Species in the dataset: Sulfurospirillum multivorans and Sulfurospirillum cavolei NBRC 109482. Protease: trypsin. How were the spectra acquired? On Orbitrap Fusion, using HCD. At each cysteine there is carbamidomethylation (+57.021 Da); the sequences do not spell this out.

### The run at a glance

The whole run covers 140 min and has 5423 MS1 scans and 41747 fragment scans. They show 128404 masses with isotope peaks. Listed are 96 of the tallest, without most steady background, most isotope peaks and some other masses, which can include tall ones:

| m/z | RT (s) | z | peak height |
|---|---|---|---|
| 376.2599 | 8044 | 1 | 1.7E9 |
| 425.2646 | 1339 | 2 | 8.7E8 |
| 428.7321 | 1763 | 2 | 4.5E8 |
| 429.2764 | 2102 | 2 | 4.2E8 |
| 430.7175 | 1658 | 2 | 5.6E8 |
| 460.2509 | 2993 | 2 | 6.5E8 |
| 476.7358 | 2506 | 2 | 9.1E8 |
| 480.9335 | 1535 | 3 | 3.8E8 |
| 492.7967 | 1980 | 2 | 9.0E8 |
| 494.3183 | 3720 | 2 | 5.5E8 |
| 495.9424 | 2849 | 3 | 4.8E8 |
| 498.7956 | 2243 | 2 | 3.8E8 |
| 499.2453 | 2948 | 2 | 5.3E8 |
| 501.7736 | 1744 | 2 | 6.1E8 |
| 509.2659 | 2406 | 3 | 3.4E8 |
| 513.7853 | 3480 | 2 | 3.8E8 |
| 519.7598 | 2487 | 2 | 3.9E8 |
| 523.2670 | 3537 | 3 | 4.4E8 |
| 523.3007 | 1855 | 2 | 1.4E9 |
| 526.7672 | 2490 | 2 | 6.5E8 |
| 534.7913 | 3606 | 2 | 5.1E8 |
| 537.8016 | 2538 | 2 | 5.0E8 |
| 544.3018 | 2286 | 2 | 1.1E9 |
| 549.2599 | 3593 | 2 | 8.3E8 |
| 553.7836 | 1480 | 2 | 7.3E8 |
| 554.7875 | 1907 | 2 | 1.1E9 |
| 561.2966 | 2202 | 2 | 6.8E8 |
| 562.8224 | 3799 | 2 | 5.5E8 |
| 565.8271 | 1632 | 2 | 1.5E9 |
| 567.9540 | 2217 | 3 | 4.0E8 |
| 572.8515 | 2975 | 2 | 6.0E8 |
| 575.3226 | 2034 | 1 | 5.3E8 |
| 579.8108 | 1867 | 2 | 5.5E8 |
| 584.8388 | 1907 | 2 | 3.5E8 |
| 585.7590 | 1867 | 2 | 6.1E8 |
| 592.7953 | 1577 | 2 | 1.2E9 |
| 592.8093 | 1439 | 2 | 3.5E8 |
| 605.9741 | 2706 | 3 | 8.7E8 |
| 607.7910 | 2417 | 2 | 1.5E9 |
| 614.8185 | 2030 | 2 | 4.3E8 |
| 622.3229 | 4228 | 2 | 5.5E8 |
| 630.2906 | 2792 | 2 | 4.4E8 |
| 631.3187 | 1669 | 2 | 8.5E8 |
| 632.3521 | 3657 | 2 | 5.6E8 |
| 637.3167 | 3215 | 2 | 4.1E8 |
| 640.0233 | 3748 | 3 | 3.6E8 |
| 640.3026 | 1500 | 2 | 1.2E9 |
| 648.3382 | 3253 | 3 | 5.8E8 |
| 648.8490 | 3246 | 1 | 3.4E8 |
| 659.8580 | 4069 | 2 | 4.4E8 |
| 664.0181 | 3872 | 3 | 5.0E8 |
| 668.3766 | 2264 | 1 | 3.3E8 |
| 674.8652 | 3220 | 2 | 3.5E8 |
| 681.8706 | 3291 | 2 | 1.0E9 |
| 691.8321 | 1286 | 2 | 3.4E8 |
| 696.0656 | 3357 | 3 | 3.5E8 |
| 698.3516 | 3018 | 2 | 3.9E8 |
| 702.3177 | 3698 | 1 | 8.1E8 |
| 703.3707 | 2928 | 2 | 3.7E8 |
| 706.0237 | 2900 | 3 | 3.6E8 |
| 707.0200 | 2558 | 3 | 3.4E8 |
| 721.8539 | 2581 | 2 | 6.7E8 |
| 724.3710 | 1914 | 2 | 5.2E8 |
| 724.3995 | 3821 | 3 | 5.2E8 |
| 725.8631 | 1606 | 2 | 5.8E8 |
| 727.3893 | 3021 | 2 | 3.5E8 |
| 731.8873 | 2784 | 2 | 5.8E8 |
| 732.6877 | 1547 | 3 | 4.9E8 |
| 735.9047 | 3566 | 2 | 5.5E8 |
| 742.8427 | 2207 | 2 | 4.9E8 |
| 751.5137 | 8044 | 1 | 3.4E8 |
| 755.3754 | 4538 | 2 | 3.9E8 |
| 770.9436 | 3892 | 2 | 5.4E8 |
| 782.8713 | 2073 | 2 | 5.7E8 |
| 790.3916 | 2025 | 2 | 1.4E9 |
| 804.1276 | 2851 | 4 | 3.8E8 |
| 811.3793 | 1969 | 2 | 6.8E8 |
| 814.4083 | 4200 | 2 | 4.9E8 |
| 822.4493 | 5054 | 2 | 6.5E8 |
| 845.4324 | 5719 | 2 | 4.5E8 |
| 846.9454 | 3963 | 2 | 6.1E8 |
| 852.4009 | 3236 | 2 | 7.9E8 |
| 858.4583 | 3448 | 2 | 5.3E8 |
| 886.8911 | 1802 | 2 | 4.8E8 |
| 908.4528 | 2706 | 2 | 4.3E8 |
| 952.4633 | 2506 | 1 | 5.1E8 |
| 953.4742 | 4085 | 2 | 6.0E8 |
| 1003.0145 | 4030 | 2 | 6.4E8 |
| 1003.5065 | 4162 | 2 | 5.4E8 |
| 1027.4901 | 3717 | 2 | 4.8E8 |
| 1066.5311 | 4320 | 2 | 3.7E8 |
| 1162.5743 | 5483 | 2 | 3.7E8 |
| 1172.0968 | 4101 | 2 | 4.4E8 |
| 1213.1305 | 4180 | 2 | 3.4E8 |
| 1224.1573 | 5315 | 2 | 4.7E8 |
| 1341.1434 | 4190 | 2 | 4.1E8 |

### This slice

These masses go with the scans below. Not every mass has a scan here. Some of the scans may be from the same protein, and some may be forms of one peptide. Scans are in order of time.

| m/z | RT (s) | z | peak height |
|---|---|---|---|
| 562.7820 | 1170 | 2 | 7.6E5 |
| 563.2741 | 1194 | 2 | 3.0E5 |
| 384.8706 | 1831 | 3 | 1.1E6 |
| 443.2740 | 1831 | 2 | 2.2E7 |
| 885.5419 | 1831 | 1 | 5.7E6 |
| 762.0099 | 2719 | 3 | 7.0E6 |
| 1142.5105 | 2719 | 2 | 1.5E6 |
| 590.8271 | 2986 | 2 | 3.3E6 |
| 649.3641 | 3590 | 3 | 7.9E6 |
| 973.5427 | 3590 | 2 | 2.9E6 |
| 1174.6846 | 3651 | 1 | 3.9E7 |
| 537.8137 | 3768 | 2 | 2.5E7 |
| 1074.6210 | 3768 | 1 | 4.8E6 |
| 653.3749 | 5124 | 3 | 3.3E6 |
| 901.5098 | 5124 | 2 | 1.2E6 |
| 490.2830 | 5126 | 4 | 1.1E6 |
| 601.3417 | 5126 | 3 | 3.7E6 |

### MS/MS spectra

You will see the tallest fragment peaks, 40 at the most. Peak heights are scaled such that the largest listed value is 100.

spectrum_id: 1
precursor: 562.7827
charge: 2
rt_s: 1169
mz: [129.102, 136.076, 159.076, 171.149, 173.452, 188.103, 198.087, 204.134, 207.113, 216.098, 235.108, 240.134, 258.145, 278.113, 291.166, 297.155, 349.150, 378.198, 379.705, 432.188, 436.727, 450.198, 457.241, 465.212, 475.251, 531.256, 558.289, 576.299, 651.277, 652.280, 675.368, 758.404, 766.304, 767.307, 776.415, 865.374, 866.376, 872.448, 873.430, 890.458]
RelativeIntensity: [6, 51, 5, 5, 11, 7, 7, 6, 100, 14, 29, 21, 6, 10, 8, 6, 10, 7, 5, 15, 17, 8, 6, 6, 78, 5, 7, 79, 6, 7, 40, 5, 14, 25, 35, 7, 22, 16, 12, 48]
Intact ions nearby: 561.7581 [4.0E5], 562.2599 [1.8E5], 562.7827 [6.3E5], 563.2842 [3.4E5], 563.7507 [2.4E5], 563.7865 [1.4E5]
Best match: AYNTVTPSSGK (0.99)
Source protein: Transcription termination factor Rho (rho, A0AA86AJW6)
Labelled peaks: 129.102 -> y1-H2O; 136.076 -> Y immonium; 188.103 -> int. NT-CO; 198.087 -> int. NT-H2O; 204.134 -> y2; 207.113 -> a2; 216.098 -> int. NT; 235.108 -> b2; 278.113 -> int. YN; 291.166 -> y3; 349.150 -> b3; 378.198 -> y4; 379.705 -> y8-H2O++; 432.188 -> b4-H2O; 436.727 -> y9-H2O++; 450.198 -> b4; 457.241 -> y5-H2O; 475.251 -> y5; 531.256 -> b5-H2O; 558.289 -> y6-H2O; 576.299 -> y6; 675.368 -> y7; 758.404 -> y8-H2O; 776.415 -> y8; 872.448 -> y9-H2O; 873.430 -> y9-NH3; 890.458 -> y9
Probably mixed in: GTVVDADGCTK (2+, m/z 561.76): 159.076 -> b2; 258.145 -> b3; 465.212 -> y4; 651.277 -> y6; 766.304 -> y7; 865.374 -> y8

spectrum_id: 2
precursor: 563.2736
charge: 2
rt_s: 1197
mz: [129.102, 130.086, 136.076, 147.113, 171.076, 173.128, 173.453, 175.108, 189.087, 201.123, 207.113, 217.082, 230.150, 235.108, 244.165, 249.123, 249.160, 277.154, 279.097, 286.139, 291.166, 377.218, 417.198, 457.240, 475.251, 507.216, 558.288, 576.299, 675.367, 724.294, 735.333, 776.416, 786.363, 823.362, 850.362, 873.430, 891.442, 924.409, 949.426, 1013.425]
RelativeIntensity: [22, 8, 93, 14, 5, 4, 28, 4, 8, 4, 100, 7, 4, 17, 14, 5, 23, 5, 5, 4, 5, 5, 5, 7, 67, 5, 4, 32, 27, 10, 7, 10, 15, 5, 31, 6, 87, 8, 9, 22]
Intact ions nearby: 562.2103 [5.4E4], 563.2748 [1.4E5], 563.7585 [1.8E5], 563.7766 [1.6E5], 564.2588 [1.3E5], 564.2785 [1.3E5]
Against scan 1, the neutral mass is about 0.98 Da heavier. The peaks in common include that scan's b2, y3, y5, y6, y7 and y8. Shifted by that mass: that scan's y9 to 891.442.
Best match: AYN(+0.98)TVTPSSGK (0.99)
Source protein: Transcription termination factor Rho (rho, A0AA86AJW6)
Labelled peaks: 129.102 -> y1-H2O; 130.086 -> y1-NH3; 136.076 -> Y immonium; 147.113 -> y1; 173.128 -> int. TV-CO; 189.087 -> int. N(+0.98)T-CO; 201.123 -> int. TV; 207.113 -> a2; 217.082 -> int. N(+0.98)T; 235.108 -> b2; 279.097 -> int. YN(+0.98); 286.139 -> int. TPS; 291.166 -> y3; 417.198 -> int. N(+0.98)TVT; 457.240 -> y5-H2O; 475.251 -> y5; 558.288 -> y6-H2O; 576.299 -> y6; 675.367 -> y7; 776.416 -> y8; 873.430 -> y9-H2O; 891.442 -> y9

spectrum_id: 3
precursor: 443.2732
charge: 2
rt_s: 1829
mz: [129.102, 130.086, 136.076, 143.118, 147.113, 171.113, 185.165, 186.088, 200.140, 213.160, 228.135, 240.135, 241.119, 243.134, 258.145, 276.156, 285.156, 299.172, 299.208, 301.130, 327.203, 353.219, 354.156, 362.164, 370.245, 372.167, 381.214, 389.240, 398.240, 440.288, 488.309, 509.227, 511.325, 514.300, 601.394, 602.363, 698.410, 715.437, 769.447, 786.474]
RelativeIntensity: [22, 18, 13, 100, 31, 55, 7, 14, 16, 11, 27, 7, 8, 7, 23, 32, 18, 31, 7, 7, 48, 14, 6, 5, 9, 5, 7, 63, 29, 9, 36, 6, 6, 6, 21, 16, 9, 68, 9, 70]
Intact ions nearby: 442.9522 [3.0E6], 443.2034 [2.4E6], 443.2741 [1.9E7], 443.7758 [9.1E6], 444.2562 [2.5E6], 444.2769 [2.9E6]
Best match: VANLVIEK (0.99)
Source protein: Transcription termination factor Rho (rho, A0AA86AJW6)
Labelled peaks: 129.102 -> y1-H2O; 130.086 -> y1-NH3; 143.118 -> a2; 147.113 -> y1; 171.113 -> b2; 185.165 -> int. LV-CO; 186.088 -> int. AN; 200.140 -> int. NL-CO; 213.160 -> int. LV; 228.135 -> int. NL; 243.134 -> int. IE; 258.145 -> y2-H2O; 276.156 -> y2; 285.156 -> b3; 299.172 -> int. ANL; 327.203 -> int. NLV; 370.245 -> a4; 381.214 -> b4-NH3; 389.240 -> y3; 398.240 -> b4; 440.288 -> int. NLVI; 488.309 -> y4; 601.394 -> y5; 698.410 -> y6-NH3; 715.437 -> y6; 769.447 -> y7-NH3; 786.474 -> y7

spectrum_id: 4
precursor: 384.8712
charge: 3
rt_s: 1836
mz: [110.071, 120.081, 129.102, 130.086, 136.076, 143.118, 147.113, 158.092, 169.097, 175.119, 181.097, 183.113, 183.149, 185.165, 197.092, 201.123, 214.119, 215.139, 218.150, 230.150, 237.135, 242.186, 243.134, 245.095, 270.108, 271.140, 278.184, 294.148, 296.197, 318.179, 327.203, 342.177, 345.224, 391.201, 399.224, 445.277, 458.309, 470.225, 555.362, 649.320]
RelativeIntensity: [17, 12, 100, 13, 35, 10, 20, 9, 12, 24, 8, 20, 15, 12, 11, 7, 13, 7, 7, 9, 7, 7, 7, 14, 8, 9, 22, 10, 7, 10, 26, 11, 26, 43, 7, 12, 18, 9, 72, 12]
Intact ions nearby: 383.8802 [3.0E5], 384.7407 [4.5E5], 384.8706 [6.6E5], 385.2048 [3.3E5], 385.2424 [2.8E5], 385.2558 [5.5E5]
Best match: IKLEYDPM(+15.99)K (0.99)
Source protein: Transcription termination factor Rho (rho, A0AA86AJW6)
Labelled peaks: 129.102 -> y1-H2O; 130.086 -> y1-NH3; 136.076 -> Y immonium; 147.113 -> y1; 230.150 -> y2-CH4SO; 242.186 -> b2; 294.148 -> y2; 327.203 -> y3-CH4SO; 391.201 -> y3

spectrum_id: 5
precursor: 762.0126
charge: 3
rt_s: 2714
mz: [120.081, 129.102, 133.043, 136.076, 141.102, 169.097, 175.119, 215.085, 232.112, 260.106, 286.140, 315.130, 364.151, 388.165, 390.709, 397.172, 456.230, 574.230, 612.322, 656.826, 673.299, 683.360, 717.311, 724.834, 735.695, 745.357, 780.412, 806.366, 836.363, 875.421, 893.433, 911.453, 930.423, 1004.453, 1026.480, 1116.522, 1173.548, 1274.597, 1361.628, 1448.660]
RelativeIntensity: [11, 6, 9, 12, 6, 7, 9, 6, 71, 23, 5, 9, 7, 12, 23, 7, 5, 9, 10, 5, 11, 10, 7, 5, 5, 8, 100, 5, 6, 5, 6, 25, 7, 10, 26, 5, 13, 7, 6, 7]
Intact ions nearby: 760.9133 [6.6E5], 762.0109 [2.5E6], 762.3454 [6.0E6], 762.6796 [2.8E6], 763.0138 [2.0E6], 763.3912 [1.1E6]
Best match: CVQGEVYSSTFDMPASNHVR (0.99)
Source protein: Transcription termination factor Rho (rho, A0AA86AJW6)
Labelled peaks: 120.081 -> F immonium; 133.043 -> a1; 136.076 -> Y immonium; 141.102 -> int. PA-CO; 169.097 -> int. PA; 175.119 -> y1; 232.112 -> a2; 260.106 -> b2; 286.140 -> int. GEV; 315.130 -> int. QGE; 364.151 -> int. TFD; 388.165 -> b3; 390.709 -> y7++; 456.230 -> y8++; 574.230 -> b5; 612.322 -> y5; 673.299 -> b6; 683.360 -> y6; 724.834 -> y13++; 780.412 -> y7; 806.366 -> y14++; 836.363 -> b7; 911.453 -> y8; 1004.453 -> y18-NH3++; 1026.480 -> y9; 1173.548 -> y10; 1274.597 -> y11; 1361.628 -> y12; 1448.660 -> y13

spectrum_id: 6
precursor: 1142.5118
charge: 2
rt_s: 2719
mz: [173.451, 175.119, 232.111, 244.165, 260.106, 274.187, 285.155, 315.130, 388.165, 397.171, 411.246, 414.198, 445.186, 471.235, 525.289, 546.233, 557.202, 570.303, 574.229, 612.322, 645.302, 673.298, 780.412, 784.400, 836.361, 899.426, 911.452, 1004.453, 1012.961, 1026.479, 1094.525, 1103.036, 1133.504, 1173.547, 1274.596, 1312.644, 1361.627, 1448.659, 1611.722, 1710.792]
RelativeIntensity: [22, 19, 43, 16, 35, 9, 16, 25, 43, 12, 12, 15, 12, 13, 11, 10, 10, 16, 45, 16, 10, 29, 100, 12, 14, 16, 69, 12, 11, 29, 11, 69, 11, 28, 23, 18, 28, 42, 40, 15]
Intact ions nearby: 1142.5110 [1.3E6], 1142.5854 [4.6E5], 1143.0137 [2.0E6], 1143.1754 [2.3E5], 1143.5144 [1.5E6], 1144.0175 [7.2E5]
Same neutral mass as scan 5, at another charge and at about the same time. The peaks in common include scan 5's y5, y7, y8, y9, y10, y11, y12 and y13.
Best match: CVQGEVYSSTFDMPASNHVR (0.99)
Source protein: Transcription termination factor Rho (rho, A0AA86AJW6)
Labelled peaks: 175.119 -> y1; 232.111 -> a2; 260.106 -> b2; 274.187 -> y2; 285.155 -> int. VQG; 315.130 -> int. QGE; 388.165 -> b3; 411.246 -> y3; 414.198 -> int. VQGE; 445.186 -> b4; 525.289 -> y4; 546.233 -> a5; 557.202 -> b5-NH3; 574.229 -> b5; 612.322 -> y5; 645.302 -> a6; 673.298 -> b6; 780.412 -> y7; 836.361 -> b7; 911.452 -> y8; 1004.453 -> y18-NH3++; 1012.961 -> y18++; 1026.479 -> y9; 1133.504 -> precursor-H2O++; 1173.547 -> y10; 1274.596 -> y11; 1361.627 -> y12; 1448.659 -> y13; 1611.722 -> y14; 1710.792 -> y15

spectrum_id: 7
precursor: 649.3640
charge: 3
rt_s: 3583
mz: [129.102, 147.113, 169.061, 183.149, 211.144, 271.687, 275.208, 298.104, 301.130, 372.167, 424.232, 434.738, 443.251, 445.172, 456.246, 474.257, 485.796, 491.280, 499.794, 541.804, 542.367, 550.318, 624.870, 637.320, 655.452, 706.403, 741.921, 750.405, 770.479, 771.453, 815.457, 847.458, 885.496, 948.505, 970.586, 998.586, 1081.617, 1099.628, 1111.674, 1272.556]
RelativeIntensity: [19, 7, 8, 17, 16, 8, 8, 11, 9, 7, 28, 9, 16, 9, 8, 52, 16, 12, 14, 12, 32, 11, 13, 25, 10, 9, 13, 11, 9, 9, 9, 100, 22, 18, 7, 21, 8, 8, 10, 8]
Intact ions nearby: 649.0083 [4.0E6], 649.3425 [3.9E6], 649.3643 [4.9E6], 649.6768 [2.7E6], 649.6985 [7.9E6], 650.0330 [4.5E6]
Best match: KRPLFENLTPLYPTEK (0.99)
Source protein: Transcription termination factor Rho (rho, A0AA86AJW6)
Labelled peaks: 129.102 -> y1-H2O; 147.113 -> y1; 183.149 -> int. PL-CO; 211.144 -> int. PL; 424.232 -> y7++; 434.738 -> b7-NH3++; 443.251 -> b7++; 456.246 -> y4-H2O; 474.257 -> y4; 491.280 -> b8-NH3++; 499.794 -> b8++; 541.804 -> b9-NH3++; 550.318 -> b9++; 637.320 -> y5; 750.405 -> y6; 771.453 -> b6; 847.458 -> y7; 885.496 -> b7; 948.505 -> y8; 970.586 -> a8; 998.586 -> b8; 1081.617 -> b9-H2O; 1099.628 -> b9
Probably mixed in: EGEFAYHIEVDLPGIKK (3+, m/z 649.01): 275.208 -> y2; 542.367 -> y5; 655.452 -> y6; 770.479 -> y7; 1111.674 -> y10

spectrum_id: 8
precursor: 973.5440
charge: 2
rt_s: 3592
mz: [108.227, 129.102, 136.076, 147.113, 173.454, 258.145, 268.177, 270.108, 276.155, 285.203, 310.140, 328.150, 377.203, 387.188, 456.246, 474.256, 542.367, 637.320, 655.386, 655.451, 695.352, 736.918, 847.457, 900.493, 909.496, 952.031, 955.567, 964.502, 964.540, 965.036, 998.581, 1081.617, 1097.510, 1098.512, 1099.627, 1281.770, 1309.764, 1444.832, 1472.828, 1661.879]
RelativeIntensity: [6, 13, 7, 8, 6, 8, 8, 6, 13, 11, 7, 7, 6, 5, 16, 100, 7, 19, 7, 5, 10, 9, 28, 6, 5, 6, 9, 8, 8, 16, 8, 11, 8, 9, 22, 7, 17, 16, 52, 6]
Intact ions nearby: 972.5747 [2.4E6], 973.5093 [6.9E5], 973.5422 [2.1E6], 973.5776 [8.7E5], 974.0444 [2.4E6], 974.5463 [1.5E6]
The same neutral mass as scan 7, at another charge and at about the same time. Recurring here: that scan's b8, b9, y1, y4, y5 and y7.
Best match: KRPLFENLTPLYPTEK (0.99)
Source protein: Transcription termination factor Rho (rho, A0AA86AJW6)
Labelled peaks: 129.102 -> y1-H2O; 136.076 -> Y immonium; 147.113 -> y1; 258.145 -> y2-H2O; 268.177 -> b2-NH3; 276.155 -> y2; 285.203 -> b2; 310.140 -> int. PTE-H2O; 328.150 -> int. PTE; 377.203 -> y3; 456.246 -> y4-H2O; 474.256 -> y4; 637.320 -> y5; 655.386 -> b11++; 736.918 -> b12++; 847.457 -> y7; 900.493 -> b15++; 909.496 -> y15++; 964.540 -> precursor-H2O++; 965.036 -> precursor-NH3++; 998.581 -> b8; 1081.617 -> b9-H2O; 1099.627 -> b9; 1281.770 -> a11; 1309.764 -> b11; 1444.832 -> a12; 1472.828 -> b12; 1661.879 -> y14

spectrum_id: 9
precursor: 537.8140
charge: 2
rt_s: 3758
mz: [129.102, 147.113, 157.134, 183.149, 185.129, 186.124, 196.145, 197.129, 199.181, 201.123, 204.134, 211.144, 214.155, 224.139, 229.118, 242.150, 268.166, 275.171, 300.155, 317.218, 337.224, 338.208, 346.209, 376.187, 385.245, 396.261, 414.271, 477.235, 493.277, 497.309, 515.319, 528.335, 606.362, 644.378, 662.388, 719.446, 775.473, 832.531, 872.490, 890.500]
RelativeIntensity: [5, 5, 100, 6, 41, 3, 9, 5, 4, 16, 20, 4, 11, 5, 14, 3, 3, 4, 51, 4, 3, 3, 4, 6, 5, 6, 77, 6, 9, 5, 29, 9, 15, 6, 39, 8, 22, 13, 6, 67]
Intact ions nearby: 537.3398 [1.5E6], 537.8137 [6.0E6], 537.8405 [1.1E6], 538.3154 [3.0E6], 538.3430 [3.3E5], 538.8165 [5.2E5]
Best match: ALDLFTPIGK (0.99)
Source protein: Transcription termination factor Rho (rho, A0AA86AJW6)
Labelled peaks: 129.102 -> y1-H2O; 147.113 -> y1; 157.134 -> a2; 183.149 -> int. PI-CO; 185.129 -> b2; 186.124 -> y2-H2O; 201.123 -> int. LD-CO; 204.134 -> y2; 211.144 -> int. PI; 229.118 -> int. LD; 268.166 -> int. PIG; 300.155 -> b3; 317.218 -> y3; 376.187 -> int. DLF; 396.261 -> y4-H2O; 414.271 -> y4; 477.235 -> int. DLFT; 497.309 -> y5-H2O; 515.319 -> y5; 644.378 -> y6-H2O; 662.388 -> y6; 775.473 -> y7; 872.490 -> y8-H2O; 890.500 -> y8
Probably mixed in: QILIIFAGAK (2+, m/z 537.34): 242.150 -> b2; 275.171 -> y3; 346.209 -> y4; 493.277 -> y5; 606.362 -> y6; 719.446 -> y7; 832.531 -> y8

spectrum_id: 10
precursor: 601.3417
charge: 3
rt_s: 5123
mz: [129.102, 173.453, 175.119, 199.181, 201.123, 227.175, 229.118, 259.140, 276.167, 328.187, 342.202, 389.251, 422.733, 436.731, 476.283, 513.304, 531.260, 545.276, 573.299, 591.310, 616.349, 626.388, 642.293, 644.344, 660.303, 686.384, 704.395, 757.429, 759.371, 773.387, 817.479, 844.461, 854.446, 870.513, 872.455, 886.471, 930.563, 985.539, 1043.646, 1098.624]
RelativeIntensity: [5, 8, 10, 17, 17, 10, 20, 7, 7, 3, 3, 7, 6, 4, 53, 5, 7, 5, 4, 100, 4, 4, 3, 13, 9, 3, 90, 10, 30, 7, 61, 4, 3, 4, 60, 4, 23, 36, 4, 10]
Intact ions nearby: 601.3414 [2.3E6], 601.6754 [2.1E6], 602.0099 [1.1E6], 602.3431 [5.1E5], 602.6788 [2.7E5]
Best match: VEMGKDVIILLDSITR (0.99)
Source protein: Transcription termination factor Rho (rho, A0AA86AJW6)
Labelled peaks: 175.119 -> y1; 199.181 -> int. II-CO; 201.123 -> a2; 227.175 -> int. II; 229.118 -> b2; 259.140 -> y2-NH3; 276.167 -> y2; 328.187 -> int. DVI; 342.202 -> int. LLD; 389.251 -> y3; 436.731 -> b8++; 476.283 -> y4; 545.276 -> b5; 573.299 -> y5-H2O; 591.310 -> y5; 642.293 -> b6-H2O; 660.303 -> b6; 686.384 -> y6-H2O; 704.395 -> y6; 759.371 -> b7; 817.479 -> y7; 844.461 -> a8; 854.446 -> b8-H2O; 872.455 -> b8; 930.563 -> y8; 985.539 -> b9; 1043.646 -> y9; 1098.624 -> b10

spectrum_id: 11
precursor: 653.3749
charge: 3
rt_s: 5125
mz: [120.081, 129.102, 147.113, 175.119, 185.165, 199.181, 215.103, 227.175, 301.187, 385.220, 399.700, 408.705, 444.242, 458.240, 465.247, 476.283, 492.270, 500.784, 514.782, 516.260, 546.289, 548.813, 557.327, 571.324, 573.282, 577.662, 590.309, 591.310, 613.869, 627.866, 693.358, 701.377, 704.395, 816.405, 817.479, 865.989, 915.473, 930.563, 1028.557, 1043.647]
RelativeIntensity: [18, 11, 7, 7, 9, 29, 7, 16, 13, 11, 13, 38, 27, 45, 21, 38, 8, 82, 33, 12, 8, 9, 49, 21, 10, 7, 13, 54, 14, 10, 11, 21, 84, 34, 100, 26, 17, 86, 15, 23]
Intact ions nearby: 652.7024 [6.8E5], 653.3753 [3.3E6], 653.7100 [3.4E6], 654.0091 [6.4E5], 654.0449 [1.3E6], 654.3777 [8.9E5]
Compared with scan 10, this peptide measures about 156.10 Da heavier. Recurring here: scan 10's y1, y4, y5, y6, y7, y8 and y9. Shifted by that mass: scan 10's b2 to 385.220 (b3 here), b5 to 701.377 (b6 here), b6 to 816.405 (b7 here), b7 to 915.473 (b8 here), b8 to 1028.557 (b9 here).
Best match: RVEMGKDVIILLDSITR (0.99)
Source protein: Transcription termination factor Rho (rho, A0AA86AJW6)
Labelled peaks: 120.081 -> b2-NH3++; 175.119 -> y1; 199.181 -> int. II-CO; 215.103 -> int. DV; 227.175 -> int. II; 385.220 -> b3; 399.700 -> b7-H2O++; 408.705 -> b7++; 458.240 -> b8++; 476.283 -> y4; 514.782 -> b9++; 516.260 -> b4; 571.324 -> b10++; 573.282 -> b5; 591.310 -> y5; 627.866 -> b11++; 701.377 -> b6; 704.395 -> y6; 816.405 -> b7; 817.479 -> y7; 915.473 -> b8; 930.563 -> y8; 1028.557 -> b9; 1043.647 -> y9

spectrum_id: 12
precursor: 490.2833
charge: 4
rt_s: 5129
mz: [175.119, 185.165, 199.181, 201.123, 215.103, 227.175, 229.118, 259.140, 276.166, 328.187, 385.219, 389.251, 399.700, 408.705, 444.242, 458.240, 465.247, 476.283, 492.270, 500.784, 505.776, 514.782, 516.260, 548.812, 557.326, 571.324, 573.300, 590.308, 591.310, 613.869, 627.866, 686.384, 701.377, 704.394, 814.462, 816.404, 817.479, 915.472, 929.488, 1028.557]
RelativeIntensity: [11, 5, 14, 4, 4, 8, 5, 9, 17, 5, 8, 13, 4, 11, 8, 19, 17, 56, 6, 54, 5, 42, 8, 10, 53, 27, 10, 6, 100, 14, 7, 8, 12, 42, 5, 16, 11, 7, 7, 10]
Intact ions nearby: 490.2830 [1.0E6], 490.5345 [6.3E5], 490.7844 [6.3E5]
Same neutral mass as scan 11, at another charge and at about the same time. Shared peaks include that scan's b9++, b10++, b11++, y1, y4, y5, y6 and y7.
Best match: RVEMGKDVIILLDSITR (0.99)
Source protein: Transcription termination factor Rho (rho, A0AA86AJW6)
Labelled peaks: 175.119 -> y1; 199.181 -> int. II-CO; 201.123 -> int. SI; 215.103 -> int. DV; 227.175 -> int. II; 229.118 -> int. VE; 259.140 -> y2-NH3; 276.166 -> y2; 328.187 -> int. DVI; 385.219 -> b3; 389.251 -> y3; 399.700 -> b7-H2O++; 408.705 -> b7++; 458.240 -> b8++; 476.283 -> y4; 505.776 -> b9-H2O++; 514.782 -> b9++; 516.260 -> b4; 571.324 -> b10++; 573.300 -> y5-H2O; 591.310 -> y5; 627.866 -> b11++; 686.384 -> y6-H2O; 701.377 -> b6; 704.394 -> y6; 816.404 -> b7; 817.479 -> y7; 915.472 -> b8; 1028.557 -> b9

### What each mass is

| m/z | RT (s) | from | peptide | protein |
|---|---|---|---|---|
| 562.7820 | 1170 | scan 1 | AYNTVTPSSGK | rho |
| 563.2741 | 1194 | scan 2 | AYN(+0.98)TVTPSSGK | rho |
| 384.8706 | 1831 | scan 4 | IKLEYDPM(+15.99)K | rho |
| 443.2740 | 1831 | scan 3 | VANLVIEK | rho |
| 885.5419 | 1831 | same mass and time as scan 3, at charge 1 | VANLVIEK | rho |
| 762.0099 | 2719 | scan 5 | CVQGEVYSSTFDMPASNHVR | rho |
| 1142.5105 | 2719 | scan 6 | CVQGEVYSSTFDMPASNHVR | rho |
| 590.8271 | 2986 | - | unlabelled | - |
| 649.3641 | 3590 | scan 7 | KRPLFENLTPLYPTEK | rho |
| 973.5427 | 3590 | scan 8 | KRPLFENLTPLYPTEK | rho |
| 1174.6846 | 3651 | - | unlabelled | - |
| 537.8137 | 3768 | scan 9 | ALDLFTPIGK | rho |
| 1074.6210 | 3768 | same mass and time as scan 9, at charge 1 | ALDLFTPIGK | rho |
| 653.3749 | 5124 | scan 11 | RVEMGKDVIILLDSITR | rho |
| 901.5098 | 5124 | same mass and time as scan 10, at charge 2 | VEMGKDVIILLDSITR | rho |
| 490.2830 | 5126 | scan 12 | RVEMGKDVIILLDSITR | rho |
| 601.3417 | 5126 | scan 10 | VEMGKDVIILLDSITR | rho |

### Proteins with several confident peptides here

- Scans 1, 2, 3, 4, 5, 6, 7, 8, 9, 10, 11 and 12: 8 peptides of Transcription termination factor Rho (rho, A0AA86AJW6). These scans cover residues 185-209, 214-223, 275-302, 306-322 and 326-336 of its 471 residues.